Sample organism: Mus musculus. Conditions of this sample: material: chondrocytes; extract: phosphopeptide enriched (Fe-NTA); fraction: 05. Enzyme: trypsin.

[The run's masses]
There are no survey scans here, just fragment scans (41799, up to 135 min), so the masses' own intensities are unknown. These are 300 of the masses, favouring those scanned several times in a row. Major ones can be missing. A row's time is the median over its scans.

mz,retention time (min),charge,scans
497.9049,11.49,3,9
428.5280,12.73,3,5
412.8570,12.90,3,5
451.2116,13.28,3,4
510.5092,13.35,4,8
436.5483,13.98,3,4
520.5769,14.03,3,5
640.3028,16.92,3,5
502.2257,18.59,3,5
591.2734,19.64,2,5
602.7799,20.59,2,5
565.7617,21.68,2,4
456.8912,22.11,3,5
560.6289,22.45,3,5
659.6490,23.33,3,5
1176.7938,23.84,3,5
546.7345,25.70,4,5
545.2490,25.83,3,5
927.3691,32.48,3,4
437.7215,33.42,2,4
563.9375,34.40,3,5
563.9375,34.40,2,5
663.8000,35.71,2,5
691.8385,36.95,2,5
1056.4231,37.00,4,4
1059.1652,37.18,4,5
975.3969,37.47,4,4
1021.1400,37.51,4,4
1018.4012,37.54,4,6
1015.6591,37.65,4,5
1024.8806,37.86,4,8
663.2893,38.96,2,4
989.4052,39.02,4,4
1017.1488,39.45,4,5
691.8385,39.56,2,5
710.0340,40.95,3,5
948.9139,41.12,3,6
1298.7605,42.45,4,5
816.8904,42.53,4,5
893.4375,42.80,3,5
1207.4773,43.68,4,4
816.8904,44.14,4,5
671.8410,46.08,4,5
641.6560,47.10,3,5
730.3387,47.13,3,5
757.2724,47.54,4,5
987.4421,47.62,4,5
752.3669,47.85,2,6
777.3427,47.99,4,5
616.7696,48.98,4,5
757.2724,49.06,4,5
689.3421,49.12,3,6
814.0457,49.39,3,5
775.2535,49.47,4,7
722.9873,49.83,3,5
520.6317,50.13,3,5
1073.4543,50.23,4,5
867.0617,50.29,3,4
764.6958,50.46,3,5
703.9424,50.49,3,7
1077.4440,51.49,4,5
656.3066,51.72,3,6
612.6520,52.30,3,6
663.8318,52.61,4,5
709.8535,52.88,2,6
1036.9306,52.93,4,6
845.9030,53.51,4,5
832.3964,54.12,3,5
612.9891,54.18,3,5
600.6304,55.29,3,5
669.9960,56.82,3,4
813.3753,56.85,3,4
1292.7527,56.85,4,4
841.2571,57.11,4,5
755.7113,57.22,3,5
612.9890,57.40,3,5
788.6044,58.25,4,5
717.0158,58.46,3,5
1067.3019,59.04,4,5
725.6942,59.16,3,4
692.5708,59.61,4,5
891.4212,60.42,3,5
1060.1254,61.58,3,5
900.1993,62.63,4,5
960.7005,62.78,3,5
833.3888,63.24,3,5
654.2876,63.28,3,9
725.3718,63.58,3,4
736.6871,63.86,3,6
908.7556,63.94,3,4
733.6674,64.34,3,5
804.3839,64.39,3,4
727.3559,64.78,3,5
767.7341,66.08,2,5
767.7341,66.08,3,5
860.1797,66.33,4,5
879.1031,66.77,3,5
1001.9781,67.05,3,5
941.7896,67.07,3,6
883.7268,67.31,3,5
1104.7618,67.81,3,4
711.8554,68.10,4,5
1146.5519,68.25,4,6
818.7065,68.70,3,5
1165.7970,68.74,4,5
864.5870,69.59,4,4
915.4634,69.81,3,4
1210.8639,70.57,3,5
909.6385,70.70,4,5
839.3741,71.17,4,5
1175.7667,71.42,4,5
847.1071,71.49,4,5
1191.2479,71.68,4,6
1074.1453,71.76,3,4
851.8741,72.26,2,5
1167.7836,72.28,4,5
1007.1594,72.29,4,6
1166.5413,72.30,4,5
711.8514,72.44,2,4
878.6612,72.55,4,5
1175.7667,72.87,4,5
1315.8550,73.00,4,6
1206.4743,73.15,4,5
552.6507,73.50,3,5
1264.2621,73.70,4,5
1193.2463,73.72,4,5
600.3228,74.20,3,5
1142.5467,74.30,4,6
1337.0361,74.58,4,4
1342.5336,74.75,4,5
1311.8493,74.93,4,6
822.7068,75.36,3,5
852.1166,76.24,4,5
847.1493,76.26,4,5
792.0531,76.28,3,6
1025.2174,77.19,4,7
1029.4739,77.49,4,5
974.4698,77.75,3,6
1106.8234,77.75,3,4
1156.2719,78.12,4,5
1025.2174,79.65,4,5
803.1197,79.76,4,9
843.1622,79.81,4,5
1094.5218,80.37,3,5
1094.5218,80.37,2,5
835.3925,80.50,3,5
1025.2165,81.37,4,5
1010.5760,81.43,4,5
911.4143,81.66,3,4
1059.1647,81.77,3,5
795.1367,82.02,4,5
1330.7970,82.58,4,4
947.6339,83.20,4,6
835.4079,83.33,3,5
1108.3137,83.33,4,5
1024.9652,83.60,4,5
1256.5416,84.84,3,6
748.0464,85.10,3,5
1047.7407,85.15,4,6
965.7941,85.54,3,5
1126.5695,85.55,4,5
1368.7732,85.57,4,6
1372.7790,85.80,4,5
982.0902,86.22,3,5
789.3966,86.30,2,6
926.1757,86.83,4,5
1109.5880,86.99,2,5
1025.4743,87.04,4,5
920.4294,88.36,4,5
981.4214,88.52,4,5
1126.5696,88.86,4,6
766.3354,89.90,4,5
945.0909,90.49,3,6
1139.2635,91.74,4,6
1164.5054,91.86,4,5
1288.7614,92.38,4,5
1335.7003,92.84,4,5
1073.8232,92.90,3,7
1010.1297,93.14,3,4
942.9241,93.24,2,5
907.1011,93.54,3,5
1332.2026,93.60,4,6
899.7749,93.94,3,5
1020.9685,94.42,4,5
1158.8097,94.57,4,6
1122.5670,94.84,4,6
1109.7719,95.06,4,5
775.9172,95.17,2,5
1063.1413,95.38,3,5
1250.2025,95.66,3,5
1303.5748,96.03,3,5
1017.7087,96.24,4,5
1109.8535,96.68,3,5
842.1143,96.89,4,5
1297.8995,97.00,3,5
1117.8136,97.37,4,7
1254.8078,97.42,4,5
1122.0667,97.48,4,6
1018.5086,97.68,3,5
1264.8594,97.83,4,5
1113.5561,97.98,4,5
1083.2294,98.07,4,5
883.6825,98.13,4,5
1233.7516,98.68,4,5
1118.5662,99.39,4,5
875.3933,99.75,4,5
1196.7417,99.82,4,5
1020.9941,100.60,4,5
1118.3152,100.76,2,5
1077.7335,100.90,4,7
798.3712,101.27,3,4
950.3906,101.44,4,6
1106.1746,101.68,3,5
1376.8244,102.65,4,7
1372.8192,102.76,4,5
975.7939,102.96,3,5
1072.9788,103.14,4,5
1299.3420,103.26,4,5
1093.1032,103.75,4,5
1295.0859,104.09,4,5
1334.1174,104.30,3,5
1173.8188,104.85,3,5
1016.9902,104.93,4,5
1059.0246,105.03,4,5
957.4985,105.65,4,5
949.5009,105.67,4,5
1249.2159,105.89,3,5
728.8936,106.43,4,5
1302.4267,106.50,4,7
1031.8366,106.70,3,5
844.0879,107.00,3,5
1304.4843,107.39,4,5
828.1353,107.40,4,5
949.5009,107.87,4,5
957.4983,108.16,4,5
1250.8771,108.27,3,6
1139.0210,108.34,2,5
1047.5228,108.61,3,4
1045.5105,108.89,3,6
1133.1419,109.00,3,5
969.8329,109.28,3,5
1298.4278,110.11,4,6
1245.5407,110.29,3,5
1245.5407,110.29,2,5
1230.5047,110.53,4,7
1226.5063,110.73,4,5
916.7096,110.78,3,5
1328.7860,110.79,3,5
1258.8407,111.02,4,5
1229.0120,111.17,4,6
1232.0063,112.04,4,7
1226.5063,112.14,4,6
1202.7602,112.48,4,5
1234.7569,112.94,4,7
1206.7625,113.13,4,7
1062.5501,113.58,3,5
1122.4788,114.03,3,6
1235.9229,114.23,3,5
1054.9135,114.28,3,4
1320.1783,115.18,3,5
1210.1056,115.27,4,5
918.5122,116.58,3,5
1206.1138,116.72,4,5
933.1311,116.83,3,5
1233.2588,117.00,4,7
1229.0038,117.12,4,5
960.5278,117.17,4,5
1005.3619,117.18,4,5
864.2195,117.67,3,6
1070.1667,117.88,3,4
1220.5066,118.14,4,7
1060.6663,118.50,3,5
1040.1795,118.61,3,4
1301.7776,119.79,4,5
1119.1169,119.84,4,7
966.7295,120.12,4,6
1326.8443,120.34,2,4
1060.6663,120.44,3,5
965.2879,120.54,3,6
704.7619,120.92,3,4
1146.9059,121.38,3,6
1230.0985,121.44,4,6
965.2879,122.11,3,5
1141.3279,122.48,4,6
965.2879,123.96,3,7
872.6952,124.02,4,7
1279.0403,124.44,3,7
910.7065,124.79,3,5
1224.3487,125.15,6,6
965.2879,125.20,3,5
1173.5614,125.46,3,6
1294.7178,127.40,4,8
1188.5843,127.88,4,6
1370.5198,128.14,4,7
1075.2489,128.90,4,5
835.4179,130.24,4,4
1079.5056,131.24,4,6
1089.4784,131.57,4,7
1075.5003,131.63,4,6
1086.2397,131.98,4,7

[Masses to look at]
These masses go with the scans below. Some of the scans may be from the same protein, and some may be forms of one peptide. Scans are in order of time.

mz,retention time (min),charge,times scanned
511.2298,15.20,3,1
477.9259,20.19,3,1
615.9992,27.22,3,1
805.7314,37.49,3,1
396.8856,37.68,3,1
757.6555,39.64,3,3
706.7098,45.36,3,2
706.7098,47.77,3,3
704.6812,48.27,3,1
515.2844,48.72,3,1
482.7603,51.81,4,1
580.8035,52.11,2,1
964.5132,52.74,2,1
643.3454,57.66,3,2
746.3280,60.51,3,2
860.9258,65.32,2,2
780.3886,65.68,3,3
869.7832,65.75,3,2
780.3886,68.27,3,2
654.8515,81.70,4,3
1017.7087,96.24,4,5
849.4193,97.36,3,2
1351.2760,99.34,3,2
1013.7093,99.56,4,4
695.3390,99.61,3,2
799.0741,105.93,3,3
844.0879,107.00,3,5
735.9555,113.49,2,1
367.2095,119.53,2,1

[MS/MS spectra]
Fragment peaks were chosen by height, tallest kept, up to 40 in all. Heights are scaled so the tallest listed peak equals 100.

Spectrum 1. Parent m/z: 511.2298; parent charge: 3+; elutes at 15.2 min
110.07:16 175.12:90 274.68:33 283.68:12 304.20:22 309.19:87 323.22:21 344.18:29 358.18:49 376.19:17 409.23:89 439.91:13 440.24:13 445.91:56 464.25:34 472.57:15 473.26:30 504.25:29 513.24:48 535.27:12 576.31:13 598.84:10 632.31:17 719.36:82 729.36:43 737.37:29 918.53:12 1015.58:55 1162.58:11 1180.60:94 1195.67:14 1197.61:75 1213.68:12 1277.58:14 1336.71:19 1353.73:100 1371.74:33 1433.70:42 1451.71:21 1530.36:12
Putative peptide: (tmtpro)-SRS(ph)PSGS(ph)PHR, 98%
From: Serine/arginine-rich splicing factor 7 (Srsf7, Q8BL97)
Peak annotations: 110.07: immonium H, 175.12: y1, 274.68: b2^2+, 309.19: b3-98^2+, 358.18: b3^2+, 409.23: y3, 513.24: b7-98^2+, 535.27: y5-98, 719.36: y7-98

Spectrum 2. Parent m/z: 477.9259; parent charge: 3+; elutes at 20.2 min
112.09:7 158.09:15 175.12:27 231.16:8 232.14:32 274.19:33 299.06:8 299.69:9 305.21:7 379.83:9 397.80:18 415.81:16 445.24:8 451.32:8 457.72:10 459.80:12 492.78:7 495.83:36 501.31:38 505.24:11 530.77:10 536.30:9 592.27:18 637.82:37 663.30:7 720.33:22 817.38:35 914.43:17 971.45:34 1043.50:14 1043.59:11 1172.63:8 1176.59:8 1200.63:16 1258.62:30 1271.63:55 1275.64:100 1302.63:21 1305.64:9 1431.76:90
Putative peptide: (tmtpro)-RGPPGASGSEGR, 99%
From: Collagen alpha-1(XI) chain (Col11a1, Q61245)
Peak annotations: 112.09: immonium R-17, 158.09: y1-17, 175.12: y1, 231.16: b1^2+, 232.14: y2, 299.69: b3-17^2+, 305.21: whole tag, 457.72: y10^2+, 492.78: b8^2+, 501.31: b2-17, 505.24: y5, 536.30: b9^2+, 592.27: y6, 663.30: y7, 720.33: y8, 817.38: y9, 914.43: y10, 971.45: y11, 1172.63: a10, 1200.63: b10, 1431.76: precursor

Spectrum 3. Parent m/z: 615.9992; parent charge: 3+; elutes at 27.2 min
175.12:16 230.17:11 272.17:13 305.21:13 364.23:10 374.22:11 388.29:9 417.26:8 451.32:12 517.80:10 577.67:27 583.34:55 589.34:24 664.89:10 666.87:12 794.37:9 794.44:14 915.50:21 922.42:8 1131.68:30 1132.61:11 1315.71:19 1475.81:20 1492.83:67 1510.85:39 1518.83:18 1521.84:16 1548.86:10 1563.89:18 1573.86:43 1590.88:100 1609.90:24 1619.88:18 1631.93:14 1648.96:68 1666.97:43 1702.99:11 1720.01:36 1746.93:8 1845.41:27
Putative peptide: (tmtpro)-DAGRQT(ph)PERK(tmtpro), 90%
From: Uncharacterized protein CXorf38 homolog (Q8C5K5)
Peak annotations: 305.21: whole tag, 417.26: y4^2+, 451.32: y1, 583.34: precursor-98^3+, 664.89: y9-98^2+, 915.50: b6-98

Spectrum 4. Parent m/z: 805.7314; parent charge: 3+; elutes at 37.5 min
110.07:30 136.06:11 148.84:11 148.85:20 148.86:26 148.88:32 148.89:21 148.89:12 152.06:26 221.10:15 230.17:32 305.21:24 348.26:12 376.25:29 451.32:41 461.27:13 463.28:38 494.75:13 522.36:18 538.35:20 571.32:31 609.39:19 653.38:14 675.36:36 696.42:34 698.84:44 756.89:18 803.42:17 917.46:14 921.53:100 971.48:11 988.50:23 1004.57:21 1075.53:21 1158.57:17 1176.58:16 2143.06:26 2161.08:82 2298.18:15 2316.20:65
Putative peptide: (tmtpro)-ASPDQNASTHT(ph)PQSSAK(tmtpro), 99%
From: Clathrin interactor 1 (Clint1, Q99KN9)
Peak annotations: 110.07: immonium H, 305.21: whole tag, 348.26: a1, 376.25: b1, 451.32: y1, 461.27: y6^2+, 463.28: b2, 522.36: y2, 571.32: y8-98^2+, 609.39: y3, 675.36: b4, 696.42: y4, 698.84: b11-98^2+, 803.42: b5, 917.46: b6, 921.53: y6, 971.48: b7-17, 988.50: b7, 1004.57: y7-98, 1075.53: b8, 1158.57: b9-18, 1176.58: b9

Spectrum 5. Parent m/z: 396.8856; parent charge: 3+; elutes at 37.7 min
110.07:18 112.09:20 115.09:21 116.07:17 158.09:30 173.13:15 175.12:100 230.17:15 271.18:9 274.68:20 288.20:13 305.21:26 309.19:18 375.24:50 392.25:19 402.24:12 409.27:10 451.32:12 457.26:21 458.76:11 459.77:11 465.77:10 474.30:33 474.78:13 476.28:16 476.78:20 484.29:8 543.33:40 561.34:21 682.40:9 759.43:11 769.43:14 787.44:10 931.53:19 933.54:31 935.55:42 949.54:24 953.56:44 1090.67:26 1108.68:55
Putative peptide: (tmtpro)-SRS(ph)VSLR, 95%
From: Serine/arginine-rich splicing factor 7 (Srsf7, Q8BL97)
Peak annotations: 112.09: immonium R-17, 158.09: y1-17, 175.12: y1, 271.18: y2-17, 274.68: b2^2+, 288.20: y2, 305.21: whole tag, 309.19: b3-98^2+, 375.24: y3, 392.25: b1, 402.24: b5-98^2+, 474.30: y4, 543.33: y5-98

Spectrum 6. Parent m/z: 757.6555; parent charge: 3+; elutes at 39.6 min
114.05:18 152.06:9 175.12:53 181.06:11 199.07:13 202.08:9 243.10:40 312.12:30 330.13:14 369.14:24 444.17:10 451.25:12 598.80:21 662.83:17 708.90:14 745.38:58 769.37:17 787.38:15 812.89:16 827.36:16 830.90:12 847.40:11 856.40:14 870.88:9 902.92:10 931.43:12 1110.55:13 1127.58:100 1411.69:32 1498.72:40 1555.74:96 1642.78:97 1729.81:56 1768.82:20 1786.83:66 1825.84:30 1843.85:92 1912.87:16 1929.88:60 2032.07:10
Putative peptide: (ac)-AESGGSSGSSQS(ph)PERPSSLADR, 99%
From: Kelch-like protein 26 (Klhl26, Q8BGY4)
Peak annotations: 114.05: b1, 175.12: y1, 202.08: int. SGG, 243.10: b2, 312.12: b3-18, 330.13: b3, 369.14: b4-18, 444.17: b5, 451.25: y8^2+, 598.80: y11-98^2+, 662.83: y12-98^2+, 745.38: y7, 827.36: y15^2+, 870.88: y16^2+, 1110.55: y10-17, 1127.58: y10, 1411.69: y13-98, 1498.72: y14-98, 1555.74: y15-98, 1642.78: y16-98, 1729.81: y17-98, 1786.83: y18-98, 1843.85: y19-98

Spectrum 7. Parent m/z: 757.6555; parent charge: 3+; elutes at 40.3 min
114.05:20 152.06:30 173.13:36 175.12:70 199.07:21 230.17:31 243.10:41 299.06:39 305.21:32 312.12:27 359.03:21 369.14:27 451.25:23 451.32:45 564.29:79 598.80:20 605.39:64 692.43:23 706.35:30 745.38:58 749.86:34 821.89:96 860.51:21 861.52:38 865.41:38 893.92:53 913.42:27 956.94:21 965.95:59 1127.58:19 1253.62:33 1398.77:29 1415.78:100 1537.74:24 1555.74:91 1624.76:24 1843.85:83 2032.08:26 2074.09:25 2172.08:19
Same precursor as scan 6. The peaks in common include scan 6's b1, b2, y1, y7, y8^2+ and y10.
Putative peptide: (ac)-AESGGSSGSSQS(ph)PERPSSLADR, 98%
From: Kelch-like protein 26 (Klhl26, Q8BGY4)
Peak annotations: 114.05: b1, 175.12: y1, 243.10: b2, 312.12: b3-18, 369.14: b4-18, 451.25: y8^2+, 564.29: y10^2+, 598.80: y11-98^2+, 706.35: y13-98^2+, 745.38: y7, 749.86: y14-98^2+, 821.89: y16-98^2+, 865.41: y17-98^2+, 893.92: y18-98^2+, 965.95: y20-98^2+, 1127.58: y10, 1555.74: y15-98, 1843.85: y19-98

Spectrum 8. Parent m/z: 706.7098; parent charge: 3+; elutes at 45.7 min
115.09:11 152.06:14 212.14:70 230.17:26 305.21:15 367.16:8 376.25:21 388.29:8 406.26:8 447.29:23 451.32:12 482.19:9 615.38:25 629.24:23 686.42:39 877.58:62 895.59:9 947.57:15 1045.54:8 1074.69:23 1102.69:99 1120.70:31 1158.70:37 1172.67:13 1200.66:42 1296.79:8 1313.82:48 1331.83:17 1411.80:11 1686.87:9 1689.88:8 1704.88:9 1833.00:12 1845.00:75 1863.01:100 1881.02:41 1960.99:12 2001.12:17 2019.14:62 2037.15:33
Putative peptide: (tmtpro)-TS(ph)SSETEEK(tmtpro)K(tmtpro), 50%; else (tmtpro)-TSS(ph)SETEEK(tmtpro)K(tmtpro), 20%; else (tmtpro)-TSSS(ph)ETEEK(tmtpro)K(tmtpro), 10%
The doubt is over which residue is modified.
From: CD2-associated protein (Cd2ap, Q9JLQ0)
Peak annotations (top candidate): 305.21: whole tag, 406.26: b1, 451.32: y1, 686.42: y6^2+

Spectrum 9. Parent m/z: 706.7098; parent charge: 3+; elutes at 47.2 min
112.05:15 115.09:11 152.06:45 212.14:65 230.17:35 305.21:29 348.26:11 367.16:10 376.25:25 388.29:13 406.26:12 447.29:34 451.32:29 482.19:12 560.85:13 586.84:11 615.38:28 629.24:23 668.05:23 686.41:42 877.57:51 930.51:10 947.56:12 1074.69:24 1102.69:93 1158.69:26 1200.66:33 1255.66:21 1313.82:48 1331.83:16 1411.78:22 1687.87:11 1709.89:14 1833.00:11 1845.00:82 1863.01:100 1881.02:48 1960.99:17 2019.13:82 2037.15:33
Putative peptide: (tmtpro)-TS(ph)SSETEEK(tmtpro)K(tmtpro), 45%; else (tmtpro)-TSS(ph)SETEEK(tmtpro)K(tmtpro), 25%; else (tmtpro)-TSSS(ph)ETEEK(tmtpro)K(tmtpro), 15%
The doubt is over which residue is modified.
From: CD2-associated protein (Cd2ap, Q9JLQ0)
Peak annotations (top candidate): 305.21: whole tag, 406.26: b1, 451.32: y1, 686.41: y6^2+

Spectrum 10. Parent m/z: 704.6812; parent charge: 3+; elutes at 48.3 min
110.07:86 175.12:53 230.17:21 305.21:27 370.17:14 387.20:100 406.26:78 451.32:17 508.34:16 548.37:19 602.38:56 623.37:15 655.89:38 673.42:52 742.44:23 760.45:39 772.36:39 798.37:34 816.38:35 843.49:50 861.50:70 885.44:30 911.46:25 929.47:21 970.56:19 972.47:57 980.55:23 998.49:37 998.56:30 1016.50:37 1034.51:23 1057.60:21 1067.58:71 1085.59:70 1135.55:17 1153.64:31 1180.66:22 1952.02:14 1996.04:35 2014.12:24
Putative peptide: (tmtpro)-TPVASTHSISSATT(ph)PDR, 45%; else (tmtpro)-TPVASTHSISS(ph)ATTPDR, 25%; else (tmtpro)-TPVASTHSIS(ph)SATTPDR, 15%; else (tmtpro)-TPVASTHSISSAT(ph)TPDR, 10%
The doubt is over which residue is modified.
From: MAP/microtubule affinity-regulating kinase 3 (Mark3, Q03141)
Peak annotations (top candidate): 110.07: immonium H, 175.12: y1, 305.21: whole tag, 370.17: y3-17, 387.20: y3, 406.26: b1, 602.38: b3, 673.42: b4, 742.44: b5-18, 760.45: b5, 816.38: y8-98, 843.49: b6-18, 861.50: b6, 929.47: y9-98, 970.56: a7, 980.55: b7-18, 998.56: b7, 1016.50: y10-98, 1057.60: a8, 1067.58: b8-18, 1085.59: b8, 1180.66: b9-18

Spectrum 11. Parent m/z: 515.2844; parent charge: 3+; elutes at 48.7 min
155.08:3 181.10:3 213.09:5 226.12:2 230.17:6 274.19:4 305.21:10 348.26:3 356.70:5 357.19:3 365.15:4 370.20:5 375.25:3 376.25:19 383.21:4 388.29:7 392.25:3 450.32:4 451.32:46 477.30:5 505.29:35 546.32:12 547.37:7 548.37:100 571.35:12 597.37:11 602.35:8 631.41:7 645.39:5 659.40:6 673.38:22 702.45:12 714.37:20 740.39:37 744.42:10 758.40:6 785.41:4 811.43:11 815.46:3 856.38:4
Putative peptide: (tmtpro)-AEPAAAT(ph)PK(tmtpro), 99%
From: SAYSvFN domain-containing protein 1 (Saysd1, Q8K190)
Peak annotations: 305.21: whole tag, 348.26: a1, 376.25: b1, 451.32: y1, 477.30: a2, 505.29: b2, 548.37: y2, 602.35: b3, 631.41: y3-98, 645.39: a4, 673.38: b4, 702.45: y4-98, 744.42: b5, 815.46: b6

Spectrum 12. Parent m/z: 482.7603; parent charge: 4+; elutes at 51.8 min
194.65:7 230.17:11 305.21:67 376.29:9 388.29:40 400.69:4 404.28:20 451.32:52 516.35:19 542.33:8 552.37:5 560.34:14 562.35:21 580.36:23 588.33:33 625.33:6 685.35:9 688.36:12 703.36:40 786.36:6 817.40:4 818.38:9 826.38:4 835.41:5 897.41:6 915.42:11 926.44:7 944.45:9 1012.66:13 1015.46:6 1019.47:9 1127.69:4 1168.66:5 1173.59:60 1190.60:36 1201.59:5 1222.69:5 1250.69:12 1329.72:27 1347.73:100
Putative peptide: (tmtpro)-VS(ph)DDDK(tmtpro)EK(tmtpro), 99%
From: Protein LYRIC (Mtdh, Q80WJ7)
Peak annotations: 305.21: whole tag, 376.29: a1, 404.28: b1, 451.32: y1, 562.35: y2-18, 580.36: y2, 588.33: b3-98, 703.36: b4-98, 818.38: b5-98, 1012.66: y3, 1127.69: y4, 1250.69: b6-98

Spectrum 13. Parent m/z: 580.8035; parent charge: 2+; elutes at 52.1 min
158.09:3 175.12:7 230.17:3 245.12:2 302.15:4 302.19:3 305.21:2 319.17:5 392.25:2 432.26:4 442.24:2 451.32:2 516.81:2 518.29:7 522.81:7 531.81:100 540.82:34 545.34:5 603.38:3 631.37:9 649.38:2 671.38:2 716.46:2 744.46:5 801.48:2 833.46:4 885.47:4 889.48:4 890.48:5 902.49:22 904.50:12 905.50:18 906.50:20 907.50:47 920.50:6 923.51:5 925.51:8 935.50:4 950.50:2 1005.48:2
Putative peptide: (tmtpro)-SGS(ph)IIGSR, 98%
From: Serine/arginine-rich splicing factor 7 (Srsf7, Q8BL97)
Peak annotations: 158.09: y1-17, 175.12: y1, 245.12: y2-17, 302.15: y3-17, 305.21: whole tag, 319.17: y3, 392.25: b1, 432.26: y4, 518.29: b3-98, 531.81: precursor-98^2+, 545.34: y5, 631.37: b4-98, 671.38: y7-98, 744.46: b5-98, 801.48: b6-98

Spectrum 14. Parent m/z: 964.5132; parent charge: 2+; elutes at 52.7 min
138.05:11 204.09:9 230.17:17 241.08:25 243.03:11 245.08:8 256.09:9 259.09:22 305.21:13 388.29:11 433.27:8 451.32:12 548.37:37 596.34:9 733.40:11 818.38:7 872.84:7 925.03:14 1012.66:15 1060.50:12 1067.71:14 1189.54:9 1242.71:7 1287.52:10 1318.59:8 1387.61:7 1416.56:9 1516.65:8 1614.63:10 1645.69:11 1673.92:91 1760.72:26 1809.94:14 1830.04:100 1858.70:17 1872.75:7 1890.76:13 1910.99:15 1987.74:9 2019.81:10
Putative peptide: (tmtpro)-VS(ph)DDDK(tmtpro)EK(tmtpro), 90%
From: Protein LYRIC (Mtdh, Q80WJ7)
Peak annotations: 305.21: whole tag, 451.32: y1, 818.38: b5-98, 1012.66: y3, 1242.71: y5

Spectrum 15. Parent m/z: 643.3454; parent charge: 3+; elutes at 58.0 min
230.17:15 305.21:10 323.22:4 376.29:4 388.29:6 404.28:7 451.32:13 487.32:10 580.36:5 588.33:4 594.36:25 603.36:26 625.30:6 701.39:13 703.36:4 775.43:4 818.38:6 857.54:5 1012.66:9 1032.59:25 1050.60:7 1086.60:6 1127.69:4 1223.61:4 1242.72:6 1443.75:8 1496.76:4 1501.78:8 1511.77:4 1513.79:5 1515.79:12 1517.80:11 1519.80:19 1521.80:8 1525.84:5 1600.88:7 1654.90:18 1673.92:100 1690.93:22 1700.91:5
The same neutral mass as scan 12, in a different charge state, but 6 min later. Recurring here: scan 12's b1, y1, y2, y3 and y4.
Putative peptide: (tmtpro)-VS(ph)DDDK(tmtpro)EK(tmtpro), 90%
From: Protein LYRIC (Mtdh, Q80WJ7)
Peak annotations: 305.21: whole tag, 376.29: a1, 404.28: b1, 451.32: y1, 580.36: y2, 588.33: b3-98, 703.36: b4-98, 818.38: b5-98, 1012.66: y3, 1127.69: y4, 1242.72: y5

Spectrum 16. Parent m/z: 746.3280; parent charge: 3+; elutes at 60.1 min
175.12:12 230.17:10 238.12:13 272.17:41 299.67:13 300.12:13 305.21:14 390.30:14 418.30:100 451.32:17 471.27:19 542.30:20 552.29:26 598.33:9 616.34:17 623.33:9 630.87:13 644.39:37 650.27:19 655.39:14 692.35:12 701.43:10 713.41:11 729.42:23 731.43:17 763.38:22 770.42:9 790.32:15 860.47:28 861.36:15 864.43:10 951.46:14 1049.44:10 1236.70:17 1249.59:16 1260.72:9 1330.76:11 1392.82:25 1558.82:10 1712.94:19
Putative peptide: (tmtpro)-IPESETESTAS(ph)APNS(ph)PR, 99%
From: Son of sevenless homolog 1 (Sos1, Q62245)
Peak annotations: 175.12: y1, 272.17: y2, 305.21: whole tag, 390.30: a1, 418.30: b1, 552.29: y5-98, 623.33: y6-98, 644.39: b3, 650.27: y5, 713.41: b4-18, 731.43: b4, 790.32: y7-98, 860.47: b5, 861.36: y8-98, 1049.44: y10-98

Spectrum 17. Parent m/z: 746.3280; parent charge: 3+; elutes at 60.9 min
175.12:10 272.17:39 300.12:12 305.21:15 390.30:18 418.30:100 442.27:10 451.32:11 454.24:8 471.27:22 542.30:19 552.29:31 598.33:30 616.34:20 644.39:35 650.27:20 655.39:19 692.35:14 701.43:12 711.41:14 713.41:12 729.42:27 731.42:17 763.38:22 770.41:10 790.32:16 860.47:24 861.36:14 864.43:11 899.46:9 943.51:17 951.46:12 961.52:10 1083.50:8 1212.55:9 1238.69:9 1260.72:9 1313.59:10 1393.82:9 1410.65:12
Same precursor as scan 16. Shared peaks include scan 16's b1, b3, b4, b5, y1, y2 and y5.
Putative peptide: (tmtpro)-IPESETESTAS(ph)APNS(ph)PR, 98%
From: Son of sevenless homolog 1 (Sos1, Q62245)
Peak annotations: 175.12: y1, 272.17: y2, 305.21: whole tag, 390.30: a1, 418.30: b1, 552.29: y5-98, 644.39: b3, 650.27: y5, 713.41: b4-18, 731.42: b4, 790.32: y7-98, 860.47: b5, 861.36: y8-98, 943.51: b6-18, 961.52: b6

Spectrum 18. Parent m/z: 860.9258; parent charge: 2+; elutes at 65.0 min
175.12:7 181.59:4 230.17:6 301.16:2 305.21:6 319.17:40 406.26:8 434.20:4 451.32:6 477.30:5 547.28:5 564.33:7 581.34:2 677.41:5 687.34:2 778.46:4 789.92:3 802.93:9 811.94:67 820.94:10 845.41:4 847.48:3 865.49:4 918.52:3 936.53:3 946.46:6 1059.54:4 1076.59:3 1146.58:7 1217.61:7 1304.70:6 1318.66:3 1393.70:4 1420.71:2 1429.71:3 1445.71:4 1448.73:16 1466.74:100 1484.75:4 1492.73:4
Putative peptide: (tmtpro)-TASLTSAAS(ph)IDGSR, 99%
From: Protein NDRG2 (Ndrg2, Q9QYG0)
Peak annotations: 175.12: y1, 301.16: y3-18, 305.21: whole tag, 319.17: y3, 406.26: b1, 434.20: y4, 477.30: b2, 547.28: y5, 564.33: b3, 677.41: b4, 687.34: y7-98, 778.46: b5, 811.94: precursor-98^2+, 845.41: y9-98, 847.48: b6-18, 865.49: b6, 918.52: b7-18, 936.53: b7, 946.46: y10-98, 1059.54: y11-98, 1076.59: b9-98, 1146.58: y12-98, 1217.61: y13-98, 1304.70: b11-98

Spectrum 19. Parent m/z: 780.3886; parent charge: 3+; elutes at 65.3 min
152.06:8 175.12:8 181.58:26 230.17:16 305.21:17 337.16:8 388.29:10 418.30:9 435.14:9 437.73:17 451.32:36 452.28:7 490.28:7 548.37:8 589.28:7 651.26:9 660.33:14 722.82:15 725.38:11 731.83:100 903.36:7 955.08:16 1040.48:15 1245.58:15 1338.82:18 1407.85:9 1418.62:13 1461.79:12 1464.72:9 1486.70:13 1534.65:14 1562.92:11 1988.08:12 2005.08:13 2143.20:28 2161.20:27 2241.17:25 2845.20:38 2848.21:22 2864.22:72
Putative peptide: (tmtpro)-LTPTT(ph)PESSSTGTEDK(tmtpro), 30%; else (tmtpro)-LT(ph)PTTPESSSTGTEDK(tmtpro), 15%; else (tmtpro)-LTPT(ph)TPESSSTGTEDK(tmtpro), 5%
The doubt is over which residue is modified.
From: Sequestosome-1 (Sqstm1, Q64337), if the peptide is right
Peak annotations (top candidate): 305.21: whole tag, 418.30: b1, 451.32: y1, 1486.70: b11

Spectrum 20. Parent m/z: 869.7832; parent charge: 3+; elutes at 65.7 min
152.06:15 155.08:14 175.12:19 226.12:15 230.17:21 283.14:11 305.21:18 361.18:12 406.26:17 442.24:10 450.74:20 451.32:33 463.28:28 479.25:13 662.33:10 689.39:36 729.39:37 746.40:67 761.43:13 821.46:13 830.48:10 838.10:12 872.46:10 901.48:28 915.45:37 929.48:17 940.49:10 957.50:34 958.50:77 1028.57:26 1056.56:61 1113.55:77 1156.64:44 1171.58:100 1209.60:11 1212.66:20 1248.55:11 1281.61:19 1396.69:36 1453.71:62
Putative peptide: (tmtpro)-TGP(ox)P(ox)GPGGVVGPQGPTGETGPIGER, 70%
From: Collagen alpha-1(XI) chain (Col11a1, Q61245), if the peptide is right
Peak annotations: 155.08: int. GP, 175.12: y1, 226.12: int. PQ, 283.14: int. GPQ, 305.21: whole tag, 361.18: y3, 406.26: b1, 463.28: b2, 729.39: y7, 746.40: b5, 915.45: y9, 957.50: b8, 1028.57: a9, 1056.56: b9, 1113.55: y11, 1212.66: b11, 1281.61: y13-17

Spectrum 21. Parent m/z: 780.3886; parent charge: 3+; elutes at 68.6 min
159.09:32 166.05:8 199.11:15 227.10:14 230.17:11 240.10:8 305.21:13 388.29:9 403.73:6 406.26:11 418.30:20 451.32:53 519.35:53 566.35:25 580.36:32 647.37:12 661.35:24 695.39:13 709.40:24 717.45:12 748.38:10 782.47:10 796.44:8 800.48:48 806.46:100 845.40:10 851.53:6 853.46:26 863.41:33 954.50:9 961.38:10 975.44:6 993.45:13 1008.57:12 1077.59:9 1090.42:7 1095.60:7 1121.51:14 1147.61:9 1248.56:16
Putative peptide: (tmtpro)-LTPTT(ph)PESSSTGTEDK(tmtpro), 80%; else (tmtpro)-LTPTTPES(ph)SSTGTEDK(tmtpro), 5%
The doubt is over which residue is modified.
From: Sequestosome-1 (Sqstm1, Q64337)
Peak annotations (top candidate): 305.21: whole tag, 418.30: b1, 451.32: y1, 519.35: b2, 566.35: y2, 695.39: y3, 717.45: b4, 796.44: y4, 800.48: b5-98, 853.46: y5, 954.50: y6

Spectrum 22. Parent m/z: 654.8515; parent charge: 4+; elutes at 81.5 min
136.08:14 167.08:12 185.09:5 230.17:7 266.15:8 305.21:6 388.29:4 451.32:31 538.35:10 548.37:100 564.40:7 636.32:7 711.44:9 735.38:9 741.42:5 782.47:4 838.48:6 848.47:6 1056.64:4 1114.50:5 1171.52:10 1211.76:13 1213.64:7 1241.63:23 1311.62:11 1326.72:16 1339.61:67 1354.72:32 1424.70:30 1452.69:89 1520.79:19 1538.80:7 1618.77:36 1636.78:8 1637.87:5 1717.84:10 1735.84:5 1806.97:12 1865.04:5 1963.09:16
Putative peptide: (tmtpro)-RYS(ph)DHAGPAIPSVVAYPK(tmtpro), 70%; else (tmtpro)-RY(ph)SDHAGPAIPSVVAYPK(tmtpro), 25%
The doubt is over which residue is modified.
From: MAP/microtubule affinity-regulating kinase 3 (Mark3, Q03141)
Peak annotations (top candidate): 136.08: immonium Y, 167.08: int. PS-18, 185.09: int. PS, 305.21: whole tag, 451.32: y1, 548.37: y2, 711.44: y3, 782.47: y4, 1114.50: b6, 1171.52: b7, 1241.63: b9-98, 1311.62: a9, 1339.61: b9, 1354.72: b10-98, 1424.70: a10, 1452.69: b10, 1538.80: b12-98, 1618.77: b12-18, 1636.78: b12, 1637.87: b13-98, 1717.84: b13-18, 1735.84: b13

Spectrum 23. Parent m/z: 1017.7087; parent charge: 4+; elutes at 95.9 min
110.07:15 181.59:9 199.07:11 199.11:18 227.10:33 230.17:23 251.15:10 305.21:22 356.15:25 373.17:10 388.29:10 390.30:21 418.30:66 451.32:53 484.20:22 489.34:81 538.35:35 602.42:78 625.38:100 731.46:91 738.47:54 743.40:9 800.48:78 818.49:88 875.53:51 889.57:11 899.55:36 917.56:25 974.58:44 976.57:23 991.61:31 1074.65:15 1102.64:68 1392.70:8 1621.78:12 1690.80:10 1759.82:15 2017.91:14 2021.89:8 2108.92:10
Putative peptide: (tmtpro)-IALESVGQPEEQM(ox)ESGNC(cam)S(ph)GGDDDWTHLSSK(tmtpro), 85%; else (tmtpro)-IALESVGQPEEQM(ox)ES(ph)GNC(cam)SGGDDDWTHLSSK(tmtpro), 15%
The doubt is over which residue is modified.
From: Sequestosome-1 (Sqstm1, Q64337)
Peak annotations (top candidate): 110.07: immonium H, 199.11: int. PE-28, 227.10: int. PE, 251.15: int. HL, 305.21: whole tag, 356.15: int. PEE, 373.17: int. ESVG, 390.30: a1, 418.30: b1, 451.32: y1, 484.20: int. QPEE, 489.34: b2, 538.35: y2, 602.42: b3, 625.38: y3, 731.46: b4, 738.47: y4, 800.48: b5-18, 818.49: b5, 875.53: y5, 889.57: a6, 899.55: b6-18, 917.56: b6, 974.58: b7, 976.57: y6, 1074.65: a8, 1102.64: b8, 1392.70: y9, 1621.78: y12, 1690.80: y13-98, 2021.89: y16-98, 2108.92: y17-98

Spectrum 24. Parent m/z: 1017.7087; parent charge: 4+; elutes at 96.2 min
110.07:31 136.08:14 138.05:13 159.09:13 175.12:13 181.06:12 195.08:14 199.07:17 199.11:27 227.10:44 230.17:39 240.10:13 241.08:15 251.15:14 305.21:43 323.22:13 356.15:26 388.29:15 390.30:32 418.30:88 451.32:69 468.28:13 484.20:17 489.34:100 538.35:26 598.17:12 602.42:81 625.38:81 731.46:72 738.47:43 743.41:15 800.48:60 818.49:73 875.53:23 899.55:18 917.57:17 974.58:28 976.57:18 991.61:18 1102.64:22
Putative peptide: (tmtpro)-IALESVGQPEEQM(ox)ESGNC(cam)S(ph)GGDDDWTHLSSK(tmtpro), 45%; else (tmtpro)-IALESVGQPEEQM(ox)ES(ph)GNC(cam)SGGDDDWTHLSSK(tmtpro), 45%
The doubt is over which residue is modified.
From: Sequestosome-1 (Sqstm1, Q64337)
Peak annotations (top candidate): 110.07: immonium H, 159.09: immonium W, 199.11: int. PE-28, 227.10: int. PE, 251.15: int. HL, 305.21: whole tag, 356.15: int. PEE, 390.30: a1, 418.30: b1, 451.32: y1, 484.20: int. QPEE, 489.34: b2, 538.35: y2, 602.42: b3, 625.38: y3, 731.46: b4, 738.47: y4, 800.48: b5-18, 818.49: b5, 875.53: y5, 899.55: b6-18, 917.57: b6, 974.58: b7, 976.57: y6, 1102.64: b8

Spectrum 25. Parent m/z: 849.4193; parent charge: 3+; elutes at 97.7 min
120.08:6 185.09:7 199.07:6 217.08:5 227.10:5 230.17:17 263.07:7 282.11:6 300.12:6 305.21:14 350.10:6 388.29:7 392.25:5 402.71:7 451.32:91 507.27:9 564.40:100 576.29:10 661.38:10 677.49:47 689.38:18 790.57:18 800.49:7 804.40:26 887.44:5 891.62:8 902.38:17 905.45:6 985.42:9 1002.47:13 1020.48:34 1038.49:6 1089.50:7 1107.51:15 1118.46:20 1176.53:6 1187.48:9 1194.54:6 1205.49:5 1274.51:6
Putative peptide: (tmtpro)-SDS(ph)LDTDSSM(ox)DTTLILK(tmtpro), 90%; else (tmtpro)-S(ph)DSLDTDSSM(ox)DTTLILK(tmtpro), 10%
The doubt is over which residue is modified.
From: Centrosomal protein of 170 kDa (Cep170, Q6A065)
Peak annotations (top candidate): 199.07: int. DT-18, 217.08: int. DT, 263.07: int. M(ox)D, 305.21: whole tag, 350.10: int. SM(ox)D, 392.25: b1, 451.32: y1, 507.27: b2, 564.40: y2, 576.29: b3-98, 677.49: y3, 689.38: b4-98, 790.57: y4, 804.40: b5-98, 891.62: y5, 902.38: b5, 905.45: b6-98, 985.42: b6-18, 1107.51: b8-98, 1118.46: b7, 1187.48: b8-18, 1194.54: b9-98, 1205.49: b8, 1274.51: b9-18

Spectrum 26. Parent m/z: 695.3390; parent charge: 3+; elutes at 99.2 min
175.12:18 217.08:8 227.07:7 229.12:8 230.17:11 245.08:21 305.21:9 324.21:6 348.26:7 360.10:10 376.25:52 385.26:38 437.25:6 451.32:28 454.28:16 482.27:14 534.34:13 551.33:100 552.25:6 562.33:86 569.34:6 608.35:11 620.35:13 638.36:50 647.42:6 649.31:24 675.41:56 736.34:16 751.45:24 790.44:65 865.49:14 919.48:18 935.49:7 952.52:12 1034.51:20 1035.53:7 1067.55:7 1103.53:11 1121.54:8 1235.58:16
Putative peptide: (tmtpro)-AWLDEDSNLSPS(ph)PLR, 99%
From: INO80 complex subunit B (Ino80b, Q99PT3)
Peak annotations: 175.12: y1, 217.08: int. DE-28, 227.07: int. DE-18, 229.12: int. LD, 245.08: int. DE, 305.21: whole tag, 348.26: a1, 360.10: int. DED, 376.25: b1, 385.26: y3, 454.28: y4-98, 534.34: a2, 551.33: y5-98, 552.25: y4, 562.33: b2, 638.36: y6-98, 647.42: a3, 649.31: y5, 675.41: b3, 736.34: y6, 751.45: y7-98, 790.44: b4, 865.49: y8-98, 919.48: b5, 952.52: y9-98, 1034.51: b6, 1067.55: y10-98, 1103.53: b7-18, 1121.54: b7, 1235.58: b8

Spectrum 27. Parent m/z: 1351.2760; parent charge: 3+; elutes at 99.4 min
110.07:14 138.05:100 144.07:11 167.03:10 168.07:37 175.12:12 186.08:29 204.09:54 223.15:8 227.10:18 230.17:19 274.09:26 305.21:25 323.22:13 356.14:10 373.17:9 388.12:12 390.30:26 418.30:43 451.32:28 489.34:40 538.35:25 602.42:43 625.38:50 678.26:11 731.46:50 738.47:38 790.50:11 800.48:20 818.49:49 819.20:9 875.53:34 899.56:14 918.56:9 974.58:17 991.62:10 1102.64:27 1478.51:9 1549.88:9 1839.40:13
Putative peptide: (tmtpro)-IALESVGQPEEQMES(ph)GNC(cam)SGGDDDWTHLSSK(tmtpro), 35%; else (tmtpro)-IALESVGQPEEQMESGNC(cam)S(ph)GGDDDWTHLSSK(tmtpro), 30%; else (tmtpro)-IALESVGQPEEQMESGNC(cam)SGGDDDWT(ph)HLSSK(tmtpro), 20%
The doubt is over which residue is modified.
From: Sequestosome-1 (Sqstm1, Q64337)
Peak annotations (top candidate): 110.07: immonium H, 227.10: int. PE, 305.21: whole tag, 356.14: int. PEE, 373.17: int. ESVG, 390.30: a1, 418.30: b1, 451.32: y1, 489.34: b2, 538.35: y2, 602.42: b3, 625.38: y3, 731.46: b4, 738.47: y4, 790.50: a5, 800.48: b5-18, 818.49: b5, 875.53: y5, 899.56: b6-18, 974.58: b7, 1102.64: b8

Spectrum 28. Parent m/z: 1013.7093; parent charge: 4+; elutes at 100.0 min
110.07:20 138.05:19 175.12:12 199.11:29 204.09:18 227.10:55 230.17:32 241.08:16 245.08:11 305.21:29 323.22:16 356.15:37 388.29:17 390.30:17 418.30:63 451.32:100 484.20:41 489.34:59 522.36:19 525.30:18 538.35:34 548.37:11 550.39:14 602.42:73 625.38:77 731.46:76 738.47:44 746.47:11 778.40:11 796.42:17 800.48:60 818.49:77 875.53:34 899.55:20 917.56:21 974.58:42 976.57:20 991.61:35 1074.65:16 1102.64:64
Putative peptide: (tmtpro)-IALESVGQPEEQMESGNC(cam)S(ph)GGDDDWTHLSSK(tmtpro), 45%; else (tmtpro)-IALESVGQPEEQMES(ph)GNC(cam)SGGDDDWTHLSSK(tmtpro), 45%
The doubt is over which residue is modified.
From: Sequestosome-1 (Sqstm1, Q64337)
Peak annotations (top candidate): 110.07: immonium H, 199.11: int. PE-28, 227.10: int. PE, 305.21: whole tag, 356.15: int. PEE, 390.30: a1, 418.30: b1, 451.32: y1, 484.20: int. QPEE, 489.34: b2, 538.35: y2, 602.42: b3, 625.38: y3, 731.46: b4, 738.47: y4, 800.48: b5-18, 818.49: b5, 875.53: y5, 899.55: b6-18, 917.56: b6, 974.58: b7, 976.57: y6, 1074.65: a8, 1102.64: b8

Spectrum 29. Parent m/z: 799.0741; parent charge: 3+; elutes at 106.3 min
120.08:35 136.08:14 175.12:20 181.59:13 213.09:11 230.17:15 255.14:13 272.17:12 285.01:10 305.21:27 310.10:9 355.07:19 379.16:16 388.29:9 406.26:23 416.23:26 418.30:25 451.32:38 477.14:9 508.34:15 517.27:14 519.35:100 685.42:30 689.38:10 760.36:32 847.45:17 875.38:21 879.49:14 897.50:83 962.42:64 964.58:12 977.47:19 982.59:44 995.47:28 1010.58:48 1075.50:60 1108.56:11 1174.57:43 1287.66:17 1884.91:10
Putative peptide: (tmtpro)-LTPS(ph)PDIIVLSDNEASSPR, 99%
From: Transcriptional repressor p66-beta (Gatad2b, Q8VHR5)
Peak annotations: 175.12: y1, 213.09: int. PD, 255.14: y2-17, 272.17: y2, 305.21: whole tag, 418.30: b1, 477.14: int. PS(ph)PD, 517.27: y5, 519.35: b2, 685.42: b4-98, 760.36: y7, 875.38: y8, 897.50: b6-98, 962.42: y9, 977.47: b6-18, 995.47: b6, 1010.58: b7-98, 1075.50: y10, 1108.56: b7, 1174.57: y11, 1287.66: y12

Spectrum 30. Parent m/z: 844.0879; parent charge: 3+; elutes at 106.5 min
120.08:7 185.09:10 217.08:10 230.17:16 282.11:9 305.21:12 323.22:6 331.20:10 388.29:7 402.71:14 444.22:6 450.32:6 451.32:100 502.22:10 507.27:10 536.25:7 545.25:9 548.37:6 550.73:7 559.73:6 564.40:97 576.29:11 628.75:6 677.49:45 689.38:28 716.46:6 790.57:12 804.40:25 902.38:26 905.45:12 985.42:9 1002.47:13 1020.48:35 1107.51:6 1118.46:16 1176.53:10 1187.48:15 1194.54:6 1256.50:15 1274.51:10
Compared with scan 25, this peptide measures about 15.99 Da lighter. Recurring here: that scan's b2, b5, b7, y1, y2, y3 and y4.
Putative peptide: (tmtpro)-SDS(ph)LDTDSSMDTTLILK(tmtpro), 95%; else (tmtpro)-S(ph)DSLDTDSSMDTTLILK(tmtpro), 5%
The doubt is over which residue is modified.
From: Centrosomal protein of 170 kDa (Cep170, Q6A065)
Peak annotations (top candidate): 217.08: int. DT, 305.21: whole tag, 451.32: y1, 507.27: b2, 564.40: y2, 576.29: b3-98, 677.49: y3, 689.38: b4-98, 790.57: y4, 804.40: b5-98, 902.38: b5, 905.45: b6-98, 985.42: b6-18, 1020.48: b7-98, 1107.51: b8-98, 1118.46: b7, 1187.48: b8-18, 1194.54: b9-98, 1274.51: b9-18

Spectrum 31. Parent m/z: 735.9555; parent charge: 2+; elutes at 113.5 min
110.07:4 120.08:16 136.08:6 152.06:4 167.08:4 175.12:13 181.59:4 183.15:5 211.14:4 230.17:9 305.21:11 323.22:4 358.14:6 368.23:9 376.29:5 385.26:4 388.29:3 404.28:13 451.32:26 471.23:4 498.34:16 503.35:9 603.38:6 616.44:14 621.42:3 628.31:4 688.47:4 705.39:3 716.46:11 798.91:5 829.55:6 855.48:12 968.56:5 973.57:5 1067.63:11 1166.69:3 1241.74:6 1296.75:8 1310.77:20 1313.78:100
Putative peptide: (tmtpro)-VVLPMELPIR, 99%
From: Cytochrome c oxidase subunit 2 (Mtco2, P00405)
Peak annotations: 175.12: y1, 305.21: whole tag, 358.14: int. PME, 368.23: y3-17, 376.29: a1, 385.26: y3, 404.28: b1, 471.23: int. LPME, 498.34: y4, 503.35: b2, 616.44: b3, 855.48: y7, 968.56: y8, 973.57: b6, 1067.63: y9

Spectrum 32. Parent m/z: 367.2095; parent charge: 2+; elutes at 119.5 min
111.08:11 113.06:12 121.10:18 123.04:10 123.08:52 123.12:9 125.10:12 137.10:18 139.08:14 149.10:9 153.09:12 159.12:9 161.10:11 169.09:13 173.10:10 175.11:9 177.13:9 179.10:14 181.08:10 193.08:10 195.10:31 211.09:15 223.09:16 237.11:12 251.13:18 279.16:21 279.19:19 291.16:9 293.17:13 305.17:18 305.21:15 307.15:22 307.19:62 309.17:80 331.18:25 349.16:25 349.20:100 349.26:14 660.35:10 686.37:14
Putative peptide: no confident match

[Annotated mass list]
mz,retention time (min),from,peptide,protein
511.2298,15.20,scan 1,(tmtpro)-SRS(ph)PSGS(ph)PHR,Srsf7
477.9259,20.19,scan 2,(tmtpro)-RGPPGASGSEGR,Col11a1
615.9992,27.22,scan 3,(tmtpro)-DAGRQT(ph)PERK(tmtpro),Uncharacterized protein CXorf38 homolog (Q8C5K5)
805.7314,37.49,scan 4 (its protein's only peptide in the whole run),(tmtpro)-ASPDQNASTHT(ph)PQSSAK(tmtpro),Clint1 (rests on one peptide)
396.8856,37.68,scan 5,(tmtpro)-SRS(ph)VSLR,Srsf7
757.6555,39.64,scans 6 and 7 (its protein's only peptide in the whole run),(ac)-AESGGSSGSSQS(ph)PERPSSLADR,Klhl26 (rests on one peptide)
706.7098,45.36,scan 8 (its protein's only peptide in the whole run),(tmtpro)-TS(ph)SSETEEK(tmtpro)K(tmtpro) (site uncertain),Cd2ap (rests on one peptide)
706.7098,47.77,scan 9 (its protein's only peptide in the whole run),(tmtpro)-TS(ph)SSETEEK(tmtpro)K(tmtpro) (site uncertain),Cd2ap (rests on one peptide)
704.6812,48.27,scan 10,(tmtpro)-TPVASTHSISSATT(ph)PDR (site uncertain),Mark3
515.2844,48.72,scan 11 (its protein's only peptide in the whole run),(tmtpro)-AEPAAAT(ph)PK(tmtpro),Saysd1 (rests on one peptide)
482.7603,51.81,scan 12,(tmtpro)-VS(ph)DDDK(tmtpro)EK(tmtpro),Mtdh
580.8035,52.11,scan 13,(tmtpro)-SGS(ph)IIGSR,Srsf7
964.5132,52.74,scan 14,(tmtpro)-VS(ph)DDDK(tmtpro)EK(tmtpro),Mtdh
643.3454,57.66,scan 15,(tmtpro)-VS(ph)DDDK(tmtpro)EK(tmtpro),Mtdh
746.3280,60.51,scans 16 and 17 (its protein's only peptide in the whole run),(tmtpro)-IPESETESTAS(ph)APNS(ph)PR,Sos1 (rests on one peptide)
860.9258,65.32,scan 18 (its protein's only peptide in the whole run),(tmtpro)-TASLTSAAS(ph)IDGSR,Ndrg2 (rests on one peptide)
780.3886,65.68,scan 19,(tmtpro)-LTPTT(ph)PESSSTGTEDK(tmtpro) (only a guess),"Sqstm1, if the peptide is right"
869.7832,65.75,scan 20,(tmtpro)-TGP(ox)P(ox)GPGGVVGPQGPTGETGPIGER (uncertain),"Col11a1, if the peptide is right"
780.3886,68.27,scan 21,(tmtpro)-LTPTT(ph)PESSSTGTEDK(tmtpro) (site uncertain),Sqstm1
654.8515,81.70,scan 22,(tmtpro)-RYS(ph)DHAGPAIPSVVAYPK(tmtpro) (site uncertain),Mark3
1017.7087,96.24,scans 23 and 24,(tmtpro)-IALESVGQPEEQM(ox)ESGNC(cam)S(ph)GGDDDWTHLSSK(tmtpro) (site uncertain),Sqstm1
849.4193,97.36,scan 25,(tmtpro)-SDS(ph)LDTDSSM(ox)DTTLILK(tmtpro) (site uncertain),Cep170
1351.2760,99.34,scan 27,(tmtpro)-IALESVGQPEEQMES(ph)GNC(cam)SGGDDDWTHLSSK(tmtpro) (site uncertain),Sqstm1
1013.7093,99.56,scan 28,(tmtpro)-IALESVGQPEEQMESGNC(cam)S(ph)GGDDDWTHLSSK(tmtpro) (site uncertain),Sqstm1
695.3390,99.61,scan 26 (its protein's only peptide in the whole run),(tmtpro)-AWLDEDSNLSPS(ph)PLR,Ino80b (rests on one peptide)
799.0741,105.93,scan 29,(tmtpro)-LTPS(ph)PDIIVLSDNEASSPR,Gatad2b
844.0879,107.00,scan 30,(tmtpro)-SDS(ph)LDTDSSMDTTLILK(tmtpro) (site uncertain),Cep170
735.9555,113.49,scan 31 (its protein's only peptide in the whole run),(tmtpro)-VVLPMELPIR,Mtco2 (rests on one peptide)
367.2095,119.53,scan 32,unassigned,-

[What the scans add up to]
- Scans 1, 5 and 13: 3 peptides of Serine/arginine-rich splicing factor 7 (Srsf7, Q8BL97). These scans cover residues 192-198, 210-217 and 250-259 of its 267 residues.
- Scans 10 and 22: 2 peptides of MAP/microtubule affinity-regulating kinase 3 (Mark3, Q03141). These scans cover residues 417-434 and 536-552 of its 753 residues.
- Scans 21, 23, 24, 27 and 28: 2 peptides of Sequestosome-1 (Sqstm1, Q64337). These scans cover residues 268-283 and 316-346 of its 442 residues. Scan 19 may belong here too.